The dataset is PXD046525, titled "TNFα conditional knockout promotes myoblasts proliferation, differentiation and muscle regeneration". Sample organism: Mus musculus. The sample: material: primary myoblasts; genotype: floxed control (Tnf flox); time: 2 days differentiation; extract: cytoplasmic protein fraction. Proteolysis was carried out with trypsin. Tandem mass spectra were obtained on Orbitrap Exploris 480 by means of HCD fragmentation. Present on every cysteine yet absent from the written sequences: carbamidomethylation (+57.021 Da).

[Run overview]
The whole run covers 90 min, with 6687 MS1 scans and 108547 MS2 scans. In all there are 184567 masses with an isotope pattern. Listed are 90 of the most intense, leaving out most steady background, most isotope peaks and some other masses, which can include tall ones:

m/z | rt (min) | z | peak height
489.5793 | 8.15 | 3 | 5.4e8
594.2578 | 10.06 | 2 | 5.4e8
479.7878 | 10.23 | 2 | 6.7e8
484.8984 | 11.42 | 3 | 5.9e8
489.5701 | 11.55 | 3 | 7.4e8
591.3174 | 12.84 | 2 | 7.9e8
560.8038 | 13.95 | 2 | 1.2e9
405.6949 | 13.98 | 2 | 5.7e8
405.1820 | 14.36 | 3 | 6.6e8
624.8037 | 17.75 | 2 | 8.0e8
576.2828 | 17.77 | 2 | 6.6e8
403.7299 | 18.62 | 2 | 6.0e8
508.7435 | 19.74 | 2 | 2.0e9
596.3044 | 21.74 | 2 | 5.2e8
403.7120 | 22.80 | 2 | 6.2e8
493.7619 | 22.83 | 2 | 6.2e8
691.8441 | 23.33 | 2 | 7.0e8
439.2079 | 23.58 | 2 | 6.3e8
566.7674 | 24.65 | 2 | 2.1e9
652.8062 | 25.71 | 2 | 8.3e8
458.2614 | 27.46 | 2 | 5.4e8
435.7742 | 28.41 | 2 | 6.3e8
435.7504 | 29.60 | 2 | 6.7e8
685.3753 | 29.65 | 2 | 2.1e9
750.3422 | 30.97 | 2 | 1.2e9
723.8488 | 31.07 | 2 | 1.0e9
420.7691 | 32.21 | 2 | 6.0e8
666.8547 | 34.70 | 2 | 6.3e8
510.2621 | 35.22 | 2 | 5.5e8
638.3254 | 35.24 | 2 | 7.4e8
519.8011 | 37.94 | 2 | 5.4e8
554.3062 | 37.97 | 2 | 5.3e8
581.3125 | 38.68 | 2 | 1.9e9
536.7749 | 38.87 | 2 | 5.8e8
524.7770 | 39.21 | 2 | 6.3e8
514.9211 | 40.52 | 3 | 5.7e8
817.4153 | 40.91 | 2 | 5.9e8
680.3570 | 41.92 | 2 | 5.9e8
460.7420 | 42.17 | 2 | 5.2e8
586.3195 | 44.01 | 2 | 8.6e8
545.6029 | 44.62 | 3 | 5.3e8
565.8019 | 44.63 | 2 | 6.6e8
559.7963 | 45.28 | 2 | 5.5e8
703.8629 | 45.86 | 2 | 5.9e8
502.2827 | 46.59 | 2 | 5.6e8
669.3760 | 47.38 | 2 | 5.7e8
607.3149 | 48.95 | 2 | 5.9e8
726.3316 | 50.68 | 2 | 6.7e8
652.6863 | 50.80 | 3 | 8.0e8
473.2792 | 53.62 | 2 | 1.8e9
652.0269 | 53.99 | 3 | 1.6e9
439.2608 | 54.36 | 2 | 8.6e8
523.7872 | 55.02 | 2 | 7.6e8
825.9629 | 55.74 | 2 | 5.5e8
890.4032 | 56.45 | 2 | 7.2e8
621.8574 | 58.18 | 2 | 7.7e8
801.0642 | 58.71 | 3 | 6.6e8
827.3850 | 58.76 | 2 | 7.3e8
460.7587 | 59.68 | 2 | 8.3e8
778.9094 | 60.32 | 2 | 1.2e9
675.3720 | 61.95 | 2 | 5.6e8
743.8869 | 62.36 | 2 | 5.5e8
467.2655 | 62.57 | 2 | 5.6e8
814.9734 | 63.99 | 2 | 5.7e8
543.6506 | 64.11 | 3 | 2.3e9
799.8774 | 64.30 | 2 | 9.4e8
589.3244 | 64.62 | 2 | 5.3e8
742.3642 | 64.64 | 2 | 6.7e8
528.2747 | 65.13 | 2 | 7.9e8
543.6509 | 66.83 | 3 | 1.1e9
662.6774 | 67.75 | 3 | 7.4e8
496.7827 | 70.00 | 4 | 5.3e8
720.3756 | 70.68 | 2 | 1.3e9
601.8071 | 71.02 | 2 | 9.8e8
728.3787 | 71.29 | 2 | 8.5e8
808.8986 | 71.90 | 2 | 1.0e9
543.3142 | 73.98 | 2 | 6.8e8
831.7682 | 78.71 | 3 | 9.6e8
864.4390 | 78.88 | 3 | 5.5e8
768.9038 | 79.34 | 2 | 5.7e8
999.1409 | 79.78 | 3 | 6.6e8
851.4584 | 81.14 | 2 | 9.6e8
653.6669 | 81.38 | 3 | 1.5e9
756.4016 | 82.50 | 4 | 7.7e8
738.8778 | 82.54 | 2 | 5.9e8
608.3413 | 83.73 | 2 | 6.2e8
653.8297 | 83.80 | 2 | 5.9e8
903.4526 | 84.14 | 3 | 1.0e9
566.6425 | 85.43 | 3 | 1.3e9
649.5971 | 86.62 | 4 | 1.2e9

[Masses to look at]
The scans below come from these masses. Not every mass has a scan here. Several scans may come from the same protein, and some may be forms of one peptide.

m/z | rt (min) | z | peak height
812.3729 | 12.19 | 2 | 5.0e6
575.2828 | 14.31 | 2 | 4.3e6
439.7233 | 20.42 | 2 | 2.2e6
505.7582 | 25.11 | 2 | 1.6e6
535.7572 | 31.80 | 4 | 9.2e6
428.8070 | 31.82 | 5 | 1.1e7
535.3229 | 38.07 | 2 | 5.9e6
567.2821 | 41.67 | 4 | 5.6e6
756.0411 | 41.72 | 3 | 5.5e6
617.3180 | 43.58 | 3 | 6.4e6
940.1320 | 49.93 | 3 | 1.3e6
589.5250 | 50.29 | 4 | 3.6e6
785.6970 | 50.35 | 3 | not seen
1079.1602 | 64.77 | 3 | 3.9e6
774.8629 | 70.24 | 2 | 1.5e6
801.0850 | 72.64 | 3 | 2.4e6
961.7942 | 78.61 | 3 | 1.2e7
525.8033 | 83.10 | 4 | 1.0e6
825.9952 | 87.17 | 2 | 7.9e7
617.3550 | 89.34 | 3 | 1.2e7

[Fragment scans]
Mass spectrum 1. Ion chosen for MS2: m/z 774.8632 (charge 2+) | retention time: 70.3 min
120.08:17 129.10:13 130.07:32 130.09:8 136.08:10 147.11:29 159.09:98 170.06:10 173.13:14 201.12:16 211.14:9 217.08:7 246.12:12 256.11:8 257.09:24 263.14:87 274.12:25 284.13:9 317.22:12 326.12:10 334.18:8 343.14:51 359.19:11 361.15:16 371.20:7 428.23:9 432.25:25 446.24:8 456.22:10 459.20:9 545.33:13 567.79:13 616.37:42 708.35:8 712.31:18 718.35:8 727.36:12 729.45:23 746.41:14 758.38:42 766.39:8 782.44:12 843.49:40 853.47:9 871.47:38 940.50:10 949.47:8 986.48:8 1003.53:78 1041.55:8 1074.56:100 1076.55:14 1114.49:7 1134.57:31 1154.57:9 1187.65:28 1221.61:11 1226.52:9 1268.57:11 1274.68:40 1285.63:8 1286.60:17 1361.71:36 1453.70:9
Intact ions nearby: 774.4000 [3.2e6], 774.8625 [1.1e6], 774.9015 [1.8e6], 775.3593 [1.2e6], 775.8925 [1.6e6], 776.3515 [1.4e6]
Fragment matches: none
Peptide call: unassigned
A peptide near this m/z would explain some peaks: RFPLEDIPADETSAAQWLHK/3 at m/z 775.39, with y1 147.11, b6 758.38, y7 853.47, b7 871.47, y8 940.50, y9 1041.55, y11 1285.63

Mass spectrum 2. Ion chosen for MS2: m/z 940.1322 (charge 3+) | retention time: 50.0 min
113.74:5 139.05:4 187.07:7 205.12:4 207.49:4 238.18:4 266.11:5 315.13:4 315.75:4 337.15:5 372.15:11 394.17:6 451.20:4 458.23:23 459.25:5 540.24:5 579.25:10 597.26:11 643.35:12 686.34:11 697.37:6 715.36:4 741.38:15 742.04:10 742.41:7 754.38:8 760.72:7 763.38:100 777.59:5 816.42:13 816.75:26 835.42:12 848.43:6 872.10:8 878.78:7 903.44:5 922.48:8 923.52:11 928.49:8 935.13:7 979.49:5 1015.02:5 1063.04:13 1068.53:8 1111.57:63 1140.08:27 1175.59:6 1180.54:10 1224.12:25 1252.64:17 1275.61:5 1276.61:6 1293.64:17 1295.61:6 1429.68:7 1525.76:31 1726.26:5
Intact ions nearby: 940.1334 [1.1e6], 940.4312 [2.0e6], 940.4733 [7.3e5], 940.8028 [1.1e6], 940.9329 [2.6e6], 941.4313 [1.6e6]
Fragment matches:
ion	m/z
y4	458.23
y6	643.35
y7	742.41
y9	928.49
y14^2	686.34
y16	1525.76
y16^2	763.38
y18^2	848.43
y22^2	1063.04
y23^2	1111.57
y24^2	1140.08
y25^2	1175.59
y26^2	1224.12
y27^2	1252.64
y27^3	835.42
b2	187.07
b3	315.13
b4	372.15
b6	540.24
b7	597.26
b13	1180.54
b14	1293.64
y16-H2O^2	754.38
b5-H2O	451.20
b7-H2O	579.25
b14-H2O	1275.61
b14-NH3	1276.61
b16-H2O	1429.68
Peptide call: GEQGPAGPPGFQGLPGPSGTTGEVGKPGER 99%

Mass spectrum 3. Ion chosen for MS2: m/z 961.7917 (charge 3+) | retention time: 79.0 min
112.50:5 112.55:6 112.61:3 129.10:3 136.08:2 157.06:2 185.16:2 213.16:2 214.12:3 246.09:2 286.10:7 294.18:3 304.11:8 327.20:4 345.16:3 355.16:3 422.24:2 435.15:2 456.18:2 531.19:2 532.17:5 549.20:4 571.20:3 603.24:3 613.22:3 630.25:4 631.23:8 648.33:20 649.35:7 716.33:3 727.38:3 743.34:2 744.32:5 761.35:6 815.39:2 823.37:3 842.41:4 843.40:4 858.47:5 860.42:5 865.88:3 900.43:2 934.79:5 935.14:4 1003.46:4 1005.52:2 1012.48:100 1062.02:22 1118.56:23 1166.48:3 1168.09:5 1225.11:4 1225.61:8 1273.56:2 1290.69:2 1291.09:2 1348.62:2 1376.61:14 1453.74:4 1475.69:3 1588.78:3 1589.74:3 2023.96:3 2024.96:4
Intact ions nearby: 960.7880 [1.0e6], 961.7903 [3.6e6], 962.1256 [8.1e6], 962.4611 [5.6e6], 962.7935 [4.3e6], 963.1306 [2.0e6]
Fragment matches:
ion	m/z
y2	294.18
y3	422.24
y5	648.33
y7	858.47
y10	1290.69
y11	1453.74
y11^2	727.38
y13^2	842.41
y16	2023.96
y16^2	1012.48
y17^2	1062.02
y18^2	1118.56
y19^2	1168.09
y20^2	1225.11
b3	304.11
b4	435.15
b5	549.20
b7	761.35
b8	860.42
y1-H2O	129.10
y16-H2O^2	1003.46
b2-H2O	157.06
b3-H2O	286.10
b5-H2O	531.19
b5-NH3	532.17
b6-H2O	630.25
b6-NH3	631.23
b7-H2O	743.34
b7-NH3	744.32
b8-NH3	843.40
internal VL-CO	185.16
internal VL	213.16
internal NV	214.12
internal MN	246.09
internal NVL	327.20
internal MNV	345.16
internal PEQ	355.16
imm(Y)	136.08
y20^2+i	1225.61
y16+i	2024.96
Peptide call: SSEMNVLVPQDDDYREFPIPEQFK 99%

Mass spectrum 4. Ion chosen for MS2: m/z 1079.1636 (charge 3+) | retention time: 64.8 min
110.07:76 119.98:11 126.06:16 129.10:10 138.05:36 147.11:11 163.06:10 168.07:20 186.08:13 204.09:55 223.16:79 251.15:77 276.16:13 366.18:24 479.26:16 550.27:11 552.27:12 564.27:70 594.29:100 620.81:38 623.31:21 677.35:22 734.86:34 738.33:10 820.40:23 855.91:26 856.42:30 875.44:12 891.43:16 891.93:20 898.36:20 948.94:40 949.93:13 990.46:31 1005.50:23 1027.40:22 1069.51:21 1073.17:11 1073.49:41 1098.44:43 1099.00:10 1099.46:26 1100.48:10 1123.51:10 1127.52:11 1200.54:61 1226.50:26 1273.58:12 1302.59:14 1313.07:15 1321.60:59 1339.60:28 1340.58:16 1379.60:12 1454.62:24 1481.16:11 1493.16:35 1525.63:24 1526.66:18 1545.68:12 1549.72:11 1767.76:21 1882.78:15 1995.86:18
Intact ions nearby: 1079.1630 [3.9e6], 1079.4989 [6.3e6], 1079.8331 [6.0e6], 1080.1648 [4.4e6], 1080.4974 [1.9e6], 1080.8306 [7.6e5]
Fragment matches:
ion	m/z
y1	147.11
y2	276.16
y4	552.27
y5	623.31
y6	738.33
y7	898.36
y8	1027.40
y9	1098.44
y10	1226.50
y11	1339.60
y12	1454.62
y13	1525.63
y16	1767.76
y17	1882.78
y18	1995.86
y20^2	1123.51
y24^2	1321.60
y27^2	1493.16
y28^2	1549.72
b2	251.15
b3	366.18
b4	479.26
b5	594.29
b9	990.46
b10	1127.52
b10^2	564.27
b11^2	620.81
b12^2	677.35
b13^2	734.86
b15^2	820.40
b16^2	855.91
b17^2	891.43
b18^2	948.94
b19^2	1005.50
b20^2	1069.51
y1-H2O	129.10
y24-NH3^2	1313.07
a2	223.16
p-H2O^3	1073.17
p-NH3^3	1073.49
imm(H)	110.07
b16^2+i	856.42
b17^2+i	891.93
Peptide call: HIDIDPNNAHILDGNAADLQAECDAFEEK 99%

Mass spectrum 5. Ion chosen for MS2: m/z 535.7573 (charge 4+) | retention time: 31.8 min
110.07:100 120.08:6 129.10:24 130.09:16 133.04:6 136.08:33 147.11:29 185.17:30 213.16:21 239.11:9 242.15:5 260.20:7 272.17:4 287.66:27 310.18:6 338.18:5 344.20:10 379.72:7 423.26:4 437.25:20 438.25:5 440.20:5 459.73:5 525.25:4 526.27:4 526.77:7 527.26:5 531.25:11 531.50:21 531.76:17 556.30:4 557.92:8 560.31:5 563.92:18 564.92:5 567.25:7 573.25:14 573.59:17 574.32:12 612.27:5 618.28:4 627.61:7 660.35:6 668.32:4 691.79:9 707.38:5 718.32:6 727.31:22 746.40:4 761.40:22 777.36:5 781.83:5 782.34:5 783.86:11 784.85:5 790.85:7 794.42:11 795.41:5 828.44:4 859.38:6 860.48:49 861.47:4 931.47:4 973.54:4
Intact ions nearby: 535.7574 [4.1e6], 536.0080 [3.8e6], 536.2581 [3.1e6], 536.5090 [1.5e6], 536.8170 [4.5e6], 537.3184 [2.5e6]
Fragment matches:
ion	m/z
y1	147.11
y2	260.20
y3	423.26
y4	560.31
y5	707.38
y6	794.42
y7	931.47
y10^2	691.79
y11^2	727.31
y12^2	783.86
y16^3	668.32
b2	239.11
b3	338.18
b4	437.25
b5^2	287.66
b6^2	344.20
b7^2	379.72
b8^2	459.73
b9^2	525.25
b13^2	790.85
b14^2	859.38
b14^3	573.25
b15^3	627.61
y1-H2O	129.10
y1-NH3	130.09
b5-H2O	556.30
b13-H2O^2	781.83
p-H2O^4	531.25
p-NH3^4	531.50
imm(H)	110.07
imm(F)	120.08
imm(C(cam))	133.04
imm(Y)	136.08
p-NH3^4+i	531.76
b14^3+i	573.59
b13-H2O^2+i	782.34
Peptide call: HTVVHLACMCHSFHYIK 99%

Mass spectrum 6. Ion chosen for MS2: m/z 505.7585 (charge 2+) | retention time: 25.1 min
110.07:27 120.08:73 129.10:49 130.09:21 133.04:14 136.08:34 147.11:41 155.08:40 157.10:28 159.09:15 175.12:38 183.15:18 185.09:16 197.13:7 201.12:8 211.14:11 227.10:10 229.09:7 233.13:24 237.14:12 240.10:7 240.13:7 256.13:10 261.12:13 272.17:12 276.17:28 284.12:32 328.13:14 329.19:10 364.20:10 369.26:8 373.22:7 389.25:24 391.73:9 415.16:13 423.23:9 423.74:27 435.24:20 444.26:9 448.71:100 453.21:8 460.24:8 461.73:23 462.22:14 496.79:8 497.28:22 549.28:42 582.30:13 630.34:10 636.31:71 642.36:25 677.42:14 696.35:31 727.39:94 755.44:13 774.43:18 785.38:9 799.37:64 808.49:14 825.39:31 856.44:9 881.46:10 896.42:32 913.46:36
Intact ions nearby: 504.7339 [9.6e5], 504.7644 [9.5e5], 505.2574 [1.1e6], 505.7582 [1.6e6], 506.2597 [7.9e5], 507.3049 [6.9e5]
Fragment matches:
ion	m/z
y1	175.12
y2	272.17
y3	329.19
y4	460.24
y6	630.34
y7	727.39
y7^2	364.20
y8	856.44
y9	913.46
b2	155.08
b3	284.12
a3	256.13
Peptide call: PGEPGLMGPR 99%

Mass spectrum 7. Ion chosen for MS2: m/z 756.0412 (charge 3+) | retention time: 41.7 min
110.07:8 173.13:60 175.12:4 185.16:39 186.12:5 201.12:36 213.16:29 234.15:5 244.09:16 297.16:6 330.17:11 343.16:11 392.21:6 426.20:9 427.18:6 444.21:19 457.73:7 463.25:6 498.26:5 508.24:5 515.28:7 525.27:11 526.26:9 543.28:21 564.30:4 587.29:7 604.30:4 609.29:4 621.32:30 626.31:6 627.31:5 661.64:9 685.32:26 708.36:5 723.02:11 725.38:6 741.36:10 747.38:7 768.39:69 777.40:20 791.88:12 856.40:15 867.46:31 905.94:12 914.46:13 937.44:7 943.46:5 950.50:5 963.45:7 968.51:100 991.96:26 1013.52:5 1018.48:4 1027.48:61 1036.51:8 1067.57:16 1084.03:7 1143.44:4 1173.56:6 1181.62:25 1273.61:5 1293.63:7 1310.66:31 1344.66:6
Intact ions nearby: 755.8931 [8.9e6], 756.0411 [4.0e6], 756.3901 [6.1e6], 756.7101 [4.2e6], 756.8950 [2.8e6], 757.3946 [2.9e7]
Fragment matches:
ion	m/z
y1	175.12
y7	777.40
y8	914.46
y8^2	457.73
y9	1013.52
y11	1273.61
y12	1344.66
y13^2	741.36
y14^2	791.88
y15^2	856.40
y16^2	905.94
y17^2	963.45
y18^2	991.96
y18^3	661.64
y19^2	1027.48
y19^3	685.32
y20^2	1084.03
y20^3	723.02
b2	213.16
y19-H2O^2	1018.48
a2	185.16
internal AGD	244.09
internal VET	330.17
internal AGDV	343.16
imm(H)	110.07
Peptide call: VLAGDVETHAEMVHGAFQAQR 99%

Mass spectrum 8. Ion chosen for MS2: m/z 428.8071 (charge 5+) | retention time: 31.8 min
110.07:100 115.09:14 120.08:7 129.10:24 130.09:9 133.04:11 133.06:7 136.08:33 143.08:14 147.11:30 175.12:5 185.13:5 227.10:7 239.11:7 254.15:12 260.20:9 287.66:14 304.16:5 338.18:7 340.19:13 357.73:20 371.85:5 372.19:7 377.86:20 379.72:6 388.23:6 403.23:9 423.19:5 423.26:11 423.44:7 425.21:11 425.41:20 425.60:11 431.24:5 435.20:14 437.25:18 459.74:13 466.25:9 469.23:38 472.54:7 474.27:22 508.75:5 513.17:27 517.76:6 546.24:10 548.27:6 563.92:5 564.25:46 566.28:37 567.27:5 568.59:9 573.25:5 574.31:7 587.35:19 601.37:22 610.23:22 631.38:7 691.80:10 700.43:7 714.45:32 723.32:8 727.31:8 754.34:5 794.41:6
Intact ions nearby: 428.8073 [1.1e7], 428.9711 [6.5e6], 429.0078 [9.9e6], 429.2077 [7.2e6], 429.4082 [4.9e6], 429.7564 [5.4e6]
Same neutral mass as scan 5, at another charge and at about the same time. The peaks in common include scan 5's b8^2, b14^3, y1, y2, y3, y6, y10^2 and y11^2.
Fragment matches:
ion	m/z
y1	147.11
y2	260.20
y3	423.26
y6	794.41
y7^2	466.25
y10^2	691.80
y11^2	727.31
y13^3	568.59
b2	239.11
b3	338.18
b4	437.25
b5	574.31
b5^2	287.66
b7^2	379.72
b8^2	459.74
b14^3	573.25
y1-H2O	129.10
y1-NH3	130.09
p-H2O^5	425.21
p-NH3^5	425.41
imm(H)	110.07
imm(F)	120.08
imm(C(cam))	133.04
imm(Y)	136.08
p-NH3^5+i	425.60
Peptide call: HTVVHLACMCHSFHYIK 99%
Probably mixed in: HMEDPLEMER/3 at m/z 429.52, with y1 175.12, y2 304.16, y3 435.20, b4 513.17, y4 564.25, b5 610.23, b6 723.32

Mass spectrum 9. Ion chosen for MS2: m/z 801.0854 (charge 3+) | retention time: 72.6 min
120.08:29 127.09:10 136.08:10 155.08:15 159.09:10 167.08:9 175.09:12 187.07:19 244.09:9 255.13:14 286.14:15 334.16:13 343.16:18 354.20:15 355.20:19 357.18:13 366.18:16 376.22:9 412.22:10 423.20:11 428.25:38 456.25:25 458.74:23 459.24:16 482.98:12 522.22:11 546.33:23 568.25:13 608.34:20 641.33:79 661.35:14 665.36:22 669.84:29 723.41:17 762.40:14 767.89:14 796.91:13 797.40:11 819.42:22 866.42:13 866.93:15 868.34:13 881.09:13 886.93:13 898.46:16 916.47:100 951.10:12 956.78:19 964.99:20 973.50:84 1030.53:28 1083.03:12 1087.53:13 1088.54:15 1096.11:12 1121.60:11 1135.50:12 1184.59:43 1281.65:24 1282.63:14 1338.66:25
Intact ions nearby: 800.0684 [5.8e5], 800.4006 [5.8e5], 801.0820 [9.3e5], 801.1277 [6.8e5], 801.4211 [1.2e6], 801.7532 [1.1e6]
Fragment matches:
ion	m/z
y4	376.22
y6	546.33
y7	661.35
y8	762.40
y9	819.42
y10	916.47
y10^2	458.74
y11	1030.53
y12	1087.53
y13	1184.59
y14	1281.65
y14^2	641.33
y15	1338.66
y15^2	669.84
y17^2	767.89
y22^2	973.50
b2	187.07
b3	286.14
b4	343.16
b5	456.25
b8	723.41
y10-H2O	898.46
y22-NH3^2	964.99
a5	428.25
internal PG-CO	127.09
internal PG	155.08
internal PGLS	355.20
internal PPGN	366.18
internal PGLSG	412.22
internal PGNPG	423.20
y12+i	1088.54
Peptide call: GEVGLPGLSGPVGPPGNPGTN[Deamidated]GLTGAK 99%

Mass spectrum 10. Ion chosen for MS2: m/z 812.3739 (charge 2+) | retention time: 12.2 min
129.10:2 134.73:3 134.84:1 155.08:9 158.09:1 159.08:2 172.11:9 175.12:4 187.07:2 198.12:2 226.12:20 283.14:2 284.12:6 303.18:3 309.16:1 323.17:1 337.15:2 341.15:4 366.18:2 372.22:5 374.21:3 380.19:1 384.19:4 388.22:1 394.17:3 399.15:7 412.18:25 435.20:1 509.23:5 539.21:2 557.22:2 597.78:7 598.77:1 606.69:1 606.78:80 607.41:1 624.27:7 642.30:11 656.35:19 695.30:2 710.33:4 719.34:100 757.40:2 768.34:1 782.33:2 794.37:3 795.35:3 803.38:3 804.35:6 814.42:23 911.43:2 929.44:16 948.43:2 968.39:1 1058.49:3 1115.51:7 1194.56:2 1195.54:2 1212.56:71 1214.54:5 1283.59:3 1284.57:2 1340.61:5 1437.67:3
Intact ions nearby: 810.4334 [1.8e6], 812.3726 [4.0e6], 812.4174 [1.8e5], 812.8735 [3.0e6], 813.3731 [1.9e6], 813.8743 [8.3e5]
Fragment matches:
ion	m/z
y1	175.12
y3	303.18
y4	374.21
y7	656.35
y8	757.40
y9	814.42
y10	929.44
y11	1058.49
y12	1115.51
y13	1212.56
y13^2	606.78
y14	1283.59
y14^2	642.30
y15	1340.61
y16	1437.67
y16^2	719.34
b2	187.07
b3	284.12
b4	341.15
b5	412.18
b6	509.23
b8	695.30
b11	968.39
y1-NH3	158.09
y10-H2O	911.43
y13-H2O	1194.56
y13-NH3	1195.54
y13-H2O^2	597.78
y16-H2O^2	710.33
b5-H2O	394.17
a2	159.08
a5	384.19
internal PG	155.08
internal PGA	226.12
internal PGQ	283.14
internal PGAP	323.17
internal PGAPG	380.19
internal PGEN[Deamidated]	399.15
internal PGEN[Deamidated]GT	557.22
Peptide call: GEPGAPGEN[Deamidated]GTPGQAGAR 99%

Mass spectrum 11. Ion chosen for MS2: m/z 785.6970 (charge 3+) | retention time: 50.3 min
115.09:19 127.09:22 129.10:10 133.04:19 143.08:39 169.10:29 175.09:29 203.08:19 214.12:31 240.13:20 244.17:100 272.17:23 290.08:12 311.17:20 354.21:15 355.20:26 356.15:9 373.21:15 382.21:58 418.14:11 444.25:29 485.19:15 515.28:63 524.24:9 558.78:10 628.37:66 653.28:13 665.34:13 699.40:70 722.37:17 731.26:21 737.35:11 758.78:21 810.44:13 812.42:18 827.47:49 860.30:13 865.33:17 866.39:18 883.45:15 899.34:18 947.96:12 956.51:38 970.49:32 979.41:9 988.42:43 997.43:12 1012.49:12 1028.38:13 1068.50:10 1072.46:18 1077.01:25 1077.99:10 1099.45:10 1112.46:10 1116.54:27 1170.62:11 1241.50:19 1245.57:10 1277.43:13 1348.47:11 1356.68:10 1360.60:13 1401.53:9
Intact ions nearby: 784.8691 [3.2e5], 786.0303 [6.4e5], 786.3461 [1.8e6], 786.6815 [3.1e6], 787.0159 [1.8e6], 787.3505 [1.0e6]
Fragment matches:
ion	m/z
y2	272.17
y5	665.34
y6	812.42
y7	883.45
y8	970.49
y11	1356.68
y16^2	947.96
y17^2	1012.49
y18^2	1077.01
b2	203.08
y18-NH3^2	1068.50
a2	175.09
Peptide call: AMEEGVNHMWTVSAFQQHPR 99%
Probably mixed in: AAAPAPEEEMDECEQALAAEPK/3 at m/z 786.35, with b2 143.08, b3 214.12, y2 244.17, b4 311.17, y3 373.21, b5 382.21, y4 444.25, y5 515.28, y6 628.37, y7 699.40, b8 737.35, y8 827.47, b9 866.39, y9 956.51, b10 997.43, b11 1112.46, y10 1116.54, b12 1241.50, y12 1360.60, b13 1401.53

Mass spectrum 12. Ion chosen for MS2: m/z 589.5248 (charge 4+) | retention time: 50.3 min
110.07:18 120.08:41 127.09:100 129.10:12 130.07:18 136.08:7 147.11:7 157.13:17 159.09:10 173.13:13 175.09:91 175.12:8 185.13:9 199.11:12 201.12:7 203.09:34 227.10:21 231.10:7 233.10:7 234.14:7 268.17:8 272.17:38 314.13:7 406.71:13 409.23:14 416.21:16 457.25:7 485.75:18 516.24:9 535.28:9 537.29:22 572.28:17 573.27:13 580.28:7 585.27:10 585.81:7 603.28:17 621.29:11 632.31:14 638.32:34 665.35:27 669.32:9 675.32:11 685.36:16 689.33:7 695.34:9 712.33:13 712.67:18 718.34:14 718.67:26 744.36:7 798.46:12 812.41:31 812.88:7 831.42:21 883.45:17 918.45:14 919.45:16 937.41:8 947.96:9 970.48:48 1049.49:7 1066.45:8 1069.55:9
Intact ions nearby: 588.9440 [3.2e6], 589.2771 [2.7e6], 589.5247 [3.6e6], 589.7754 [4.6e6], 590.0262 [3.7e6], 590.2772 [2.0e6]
The same neutral mass as scan 11, in a different charge state and at about the same time. The peaks in common include scan 11's b2, y2, y5, y6, y7, y8 and y16^2.
Fragment matches:
ion	m/z
y1	175.12
y2	272.17
y3	409.23
y4	537.29
y5	665.35
y6	812.41
y6^2	406.71
y7	883.45
y8	970.48
y8^2	485.75
y9	1069.55
y9^2	535.28
y10^2	585.81
y12^2	744.36
y14^3	580.28
y15^2	919.45
y16^2	947.96
y16^3	632.31
y17^3	675.32
y18^3	718.34
b2	203.09
a2	175.09
p-NH3^4	585.27
internal TV-CO	173.13
internal TV	201.12
imm(H)	110.07
imm(F)	120.08
imm(W)	159.09
y18^3+i	718.67
Peptide call: AMEEGVNHMWTVSAFQQHPR 99%
Probably mixed in: KEPEPNFQLLDNPAR/3 at m/z 589.97, with y4 457.25, y5 572.28, y6 685.36, b6 695.34

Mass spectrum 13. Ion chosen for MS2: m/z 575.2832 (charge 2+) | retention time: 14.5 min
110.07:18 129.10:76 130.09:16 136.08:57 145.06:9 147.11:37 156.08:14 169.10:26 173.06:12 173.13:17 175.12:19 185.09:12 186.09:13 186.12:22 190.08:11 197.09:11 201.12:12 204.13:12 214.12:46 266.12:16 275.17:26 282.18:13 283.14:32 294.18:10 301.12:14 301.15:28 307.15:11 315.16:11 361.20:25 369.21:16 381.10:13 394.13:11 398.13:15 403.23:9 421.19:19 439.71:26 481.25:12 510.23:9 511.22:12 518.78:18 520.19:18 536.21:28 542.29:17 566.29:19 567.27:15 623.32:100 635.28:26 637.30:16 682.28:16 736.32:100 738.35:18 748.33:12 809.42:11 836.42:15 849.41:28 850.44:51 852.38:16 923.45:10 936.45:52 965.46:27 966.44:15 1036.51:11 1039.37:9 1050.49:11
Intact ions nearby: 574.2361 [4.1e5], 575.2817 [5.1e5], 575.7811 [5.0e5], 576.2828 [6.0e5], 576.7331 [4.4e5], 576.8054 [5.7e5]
Fragment matches:
ion	m/z
y1	147.11
y2	307.15
y3	421.19
y4	536.21
y5	635.28
y6	736.32
y7	849.41
y8	936.45
y9	1050.49
b2	214.12
b3	301.15
y1-H2O	129.10
y1-NH3	130.09
b2-NH3	197.09
b3-H2O	283.14
a2	186.12
p-H2O^2	566.29
internal NSI	315.16
Peptide call: VNSITVDNCK 99%

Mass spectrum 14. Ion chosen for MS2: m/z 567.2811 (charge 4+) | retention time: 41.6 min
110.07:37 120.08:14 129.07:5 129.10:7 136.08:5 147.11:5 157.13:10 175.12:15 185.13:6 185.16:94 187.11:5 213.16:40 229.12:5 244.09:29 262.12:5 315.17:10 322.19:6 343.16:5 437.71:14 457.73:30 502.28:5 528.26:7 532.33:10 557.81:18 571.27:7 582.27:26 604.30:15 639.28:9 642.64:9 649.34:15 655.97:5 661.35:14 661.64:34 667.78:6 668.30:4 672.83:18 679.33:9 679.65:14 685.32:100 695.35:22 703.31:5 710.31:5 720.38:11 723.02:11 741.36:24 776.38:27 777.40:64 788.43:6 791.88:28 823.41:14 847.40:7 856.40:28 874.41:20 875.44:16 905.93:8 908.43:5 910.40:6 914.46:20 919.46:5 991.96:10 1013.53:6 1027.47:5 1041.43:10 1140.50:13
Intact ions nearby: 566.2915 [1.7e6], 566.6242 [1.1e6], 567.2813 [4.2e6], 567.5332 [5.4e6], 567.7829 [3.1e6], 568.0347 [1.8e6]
The same neutral mass as scan 7, in a different charge state and at about the same time. Recurring here: scan 7's y13^2, y14^2, y15^2, y16^2, y18^2, y18^3, y19^3 and y20^3.
Fragment matches:
ion	m/z
y1	175.12
y4	502.28
y5	649.34
y6	720.38
y7	777.40
y8	914.46
y8^2	457.73
y9	1013.53
y12^2	672.83
y13^2	741.36
y14^2	791.88
y14^3	528.26
y15^2	856.40
y15^3	571.27
y16^2	905.93
y16^3	604.30
y17^3	642.64
y18^2	991.96
y18^3	661.64
y19^3	685.32
y20^3	723.02
b2	213.16
y15-H2O^2	847.40
a2	185.16
internal AG	129.07
internal LA-CO	157.13
internal LA	185.13
internal VE	229.12
internal AGD	244.09
internal AGDV	343.16
imm(H)	110.07
imm(F)	120.08
Peptide call: VLAGDVETHAEMVHGAFQAQR 99%

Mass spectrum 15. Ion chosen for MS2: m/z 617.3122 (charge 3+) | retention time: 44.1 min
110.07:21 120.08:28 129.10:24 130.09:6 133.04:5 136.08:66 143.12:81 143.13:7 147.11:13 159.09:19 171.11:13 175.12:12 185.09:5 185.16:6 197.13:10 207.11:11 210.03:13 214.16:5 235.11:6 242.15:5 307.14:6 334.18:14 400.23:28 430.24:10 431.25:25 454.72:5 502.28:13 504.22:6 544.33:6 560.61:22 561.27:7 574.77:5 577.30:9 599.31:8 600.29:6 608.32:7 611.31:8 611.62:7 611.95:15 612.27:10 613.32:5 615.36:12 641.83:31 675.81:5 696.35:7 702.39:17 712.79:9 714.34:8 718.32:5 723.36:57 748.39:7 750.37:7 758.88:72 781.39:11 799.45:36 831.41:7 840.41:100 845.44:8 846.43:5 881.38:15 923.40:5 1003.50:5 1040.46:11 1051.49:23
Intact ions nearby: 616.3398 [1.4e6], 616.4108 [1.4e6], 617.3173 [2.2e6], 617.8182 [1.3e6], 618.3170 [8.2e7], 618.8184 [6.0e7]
Fragment matches:
ion	m/z
y1	175.12
y4	544.33
y5	615.36
y6	702.39
y7	799.45
y7^2	400.23
y10^2	613.32
y11^2	641.83
y12^2	723.36
y13^2	758.88
y14^2	840.41
y14^3	560.61
b2	171.11
b3	334.18
b8	923.40
b9	1051.49
b10^2	574.77
y12-H2O^2	714.34
y13-NH3^2	750.37
y14-H2O^2	831.41
a2	143.12
p-H2O^3	611.31
internal PS	185.09
internal YA-CO	207.11
internal IQ-CO	214.16
internal YA	235.11
internal IQ	242.15
imm(F)	120.08
imm(Y)	136.08
Peptide call: GIYAYGFEKPSAIQQR, carrying a sodium ion in place of a proton (+21.982 Da) at an undetermined site 90%

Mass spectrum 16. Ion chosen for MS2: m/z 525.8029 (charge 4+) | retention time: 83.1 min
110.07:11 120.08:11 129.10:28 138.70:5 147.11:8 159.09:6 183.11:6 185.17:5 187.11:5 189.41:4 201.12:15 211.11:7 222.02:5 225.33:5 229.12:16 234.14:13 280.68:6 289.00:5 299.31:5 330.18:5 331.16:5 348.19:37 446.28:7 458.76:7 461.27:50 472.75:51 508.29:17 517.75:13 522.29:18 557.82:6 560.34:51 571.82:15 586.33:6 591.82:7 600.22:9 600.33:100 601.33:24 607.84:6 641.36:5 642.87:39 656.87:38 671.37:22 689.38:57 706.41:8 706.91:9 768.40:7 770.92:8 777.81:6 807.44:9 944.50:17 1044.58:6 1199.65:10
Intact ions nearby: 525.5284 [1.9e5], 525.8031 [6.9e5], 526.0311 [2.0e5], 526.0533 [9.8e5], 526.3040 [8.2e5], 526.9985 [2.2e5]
Fragment matches:
ion	m/z
y1	147.11
y2	234.14
y3	348.19
y4	461.27
y5	560.34
y5^2	280.68
y6	689.38
b4	446.28
b7	807.44
b8	944.50
b8^2	472.75
b9^2	522.29
b10^2	571.82
b11	1199.65
b11^2	600.33
b12^2	656.87
b13^2	706.41
b14^2	770.92
y1-H2O	129.10
y3-H2O	330.18
y3-NH3	331.16
y6-H2O	671.37
b11-NH3^2	591.82
internal VE-CO	201.12
internal VE-H2O	211.11
internal VE	229.12
imm(H)	110.07
imm(F)	120.08
b13^2+i	706.91
Peptide call: KFGLVFDHVVGIVEVINSK 99%

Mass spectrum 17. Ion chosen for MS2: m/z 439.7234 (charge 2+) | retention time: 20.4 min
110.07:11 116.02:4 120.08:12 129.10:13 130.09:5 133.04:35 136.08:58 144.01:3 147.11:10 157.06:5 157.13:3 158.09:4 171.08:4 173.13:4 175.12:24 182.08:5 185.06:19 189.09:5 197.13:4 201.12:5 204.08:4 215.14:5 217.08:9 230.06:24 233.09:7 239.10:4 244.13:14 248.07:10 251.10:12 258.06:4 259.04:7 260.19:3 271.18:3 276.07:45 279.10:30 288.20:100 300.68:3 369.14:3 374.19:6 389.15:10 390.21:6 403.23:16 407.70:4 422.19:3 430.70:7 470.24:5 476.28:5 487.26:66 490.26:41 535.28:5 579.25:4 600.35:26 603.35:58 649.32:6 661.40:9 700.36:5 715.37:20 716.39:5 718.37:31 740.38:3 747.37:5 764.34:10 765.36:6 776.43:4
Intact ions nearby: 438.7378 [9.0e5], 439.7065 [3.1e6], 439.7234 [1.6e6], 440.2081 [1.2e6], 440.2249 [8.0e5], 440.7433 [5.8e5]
Fragment matches:
ion	m/z
y1	175.12
y3	390.21
y4	487.26
y4^2	244.13
y5	600.35
y5^2	300.68
y6	715.37
b2	279.10
y1-NH3	158.09
y4-NH3	470.24
a2	251.10
imm(Y)	136.08
Peptide call: YDLPTNR 98%

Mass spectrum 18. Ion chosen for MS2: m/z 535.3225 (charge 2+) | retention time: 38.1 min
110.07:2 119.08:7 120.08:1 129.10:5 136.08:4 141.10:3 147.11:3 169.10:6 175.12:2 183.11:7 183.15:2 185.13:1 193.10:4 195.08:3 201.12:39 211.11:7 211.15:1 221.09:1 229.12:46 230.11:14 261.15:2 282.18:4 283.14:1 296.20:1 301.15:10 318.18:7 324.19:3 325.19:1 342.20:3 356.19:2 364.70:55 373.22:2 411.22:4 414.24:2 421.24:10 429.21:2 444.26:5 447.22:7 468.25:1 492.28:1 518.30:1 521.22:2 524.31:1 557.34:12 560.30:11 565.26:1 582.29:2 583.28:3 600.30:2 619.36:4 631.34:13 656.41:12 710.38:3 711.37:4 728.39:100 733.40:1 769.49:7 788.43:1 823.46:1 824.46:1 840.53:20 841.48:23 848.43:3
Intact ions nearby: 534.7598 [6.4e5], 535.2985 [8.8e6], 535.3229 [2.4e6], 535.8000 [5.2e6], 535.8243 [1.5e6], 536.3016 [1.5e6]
Fragment matches:
ion	m/z
y1	175.12
y3	373.22
y4	444.26
y5	557.34
y6	656.41
y7	769.49
y8	840.53
b2	230.11
b3	301.15
b4	414.24
y3-NH3	356.19
b3-H2O	283.14
Peptide call: TQALVLAPTR 99%

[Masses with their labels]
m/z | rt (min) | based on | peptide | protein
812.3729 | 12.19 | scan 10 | GEPGAPGEN[Deamidated]GTPGQAGAR | Col1a2
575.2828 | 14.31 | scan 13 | VNSITVDNCK | Cap2
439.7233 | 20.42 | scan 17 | YDLPTNR | Eif4a1 (or a close relative)
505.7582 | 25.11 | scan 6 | PGEPGLMGPR | Col1a2
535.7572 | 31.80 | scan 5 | HTVVHLACMCHSFHYIK | Tecr
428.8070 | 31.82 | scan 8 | HTVVHLACMCHSFHYIK | Tecr
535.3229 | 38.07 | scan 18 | TQALVLAPTR | Eif4a1 (or a close relative)
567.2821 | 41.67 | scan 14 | VLAGDVETHAEMVHGAFQAQR | Cap2
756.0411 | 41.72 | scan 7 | VLAGDVETHAEMVHGAFQAQR | Cap2
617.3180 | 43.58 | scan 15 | GIYAYGFEKPSAIQQR and a sodium ion in place of a proton (+21.982 Da), position not fixed by the fragments | Eif4a1 (or a close relative)
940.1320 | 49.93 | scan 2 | GEQGPAGPPGFQGLPGPSGTTGEVGKPGER | Col1a2
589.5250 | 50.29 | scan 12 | AMEEGVNHMWTVSAFQQHPR | Gnpda2
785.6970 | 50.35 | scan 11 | AMEEGVNHMWTVSAFQQHPR | Gnpda2
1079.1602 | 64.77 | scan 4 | HIDIDPNNAHILDGNAADLQAECDAFEEK | Gnpda2
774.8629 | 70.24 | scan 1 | unassigned | -
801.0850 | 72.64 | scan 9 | GEVGLPGLSGPVGPPGNPGTN[Deamidated]GLTGAK | Col1a2
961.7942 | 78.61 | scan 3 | SSEMNVLVPQDDDYREFPIPEQFK | Cap2
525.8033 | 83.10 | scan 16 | KFGLVFDHVVGIVEVINSK | Cap2
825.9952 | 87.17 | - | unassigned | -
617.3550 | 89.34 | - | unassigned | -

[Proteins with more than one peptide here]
- Scans 2, 6, 9 and 10: 4 peptides of Collagen alpha-2(I) chain (Col1a2, Q01149). These scans cover residues 205-222, 289-315, 447-456 and 550-579 of its 1372 residues.
- Scans 3, 7, 13, 14 and 16: 4 peptides of Adenylyl cyclase-associated protein 2 (Cap2, Q9CYT6). These scans cover residues 66-86, 369-397 and 436-459 of its 476 residues.
- Scans 4, 11 and 12: 2 peptides of Glucosamine-6-phosphate deaminase 2 (Gnpda2, Q9CRC9). These scans cover residues 96-124 and 215-234 of its 276 residues.
- Scans 15, 17 and 18: 3 peptides of Eukaryotic initiation factor 4A-I (Eif4a1, P60843). These scans cover residues 46-61, 101-110 and 347-353 of its 406 residues. Each could also come from a close relative.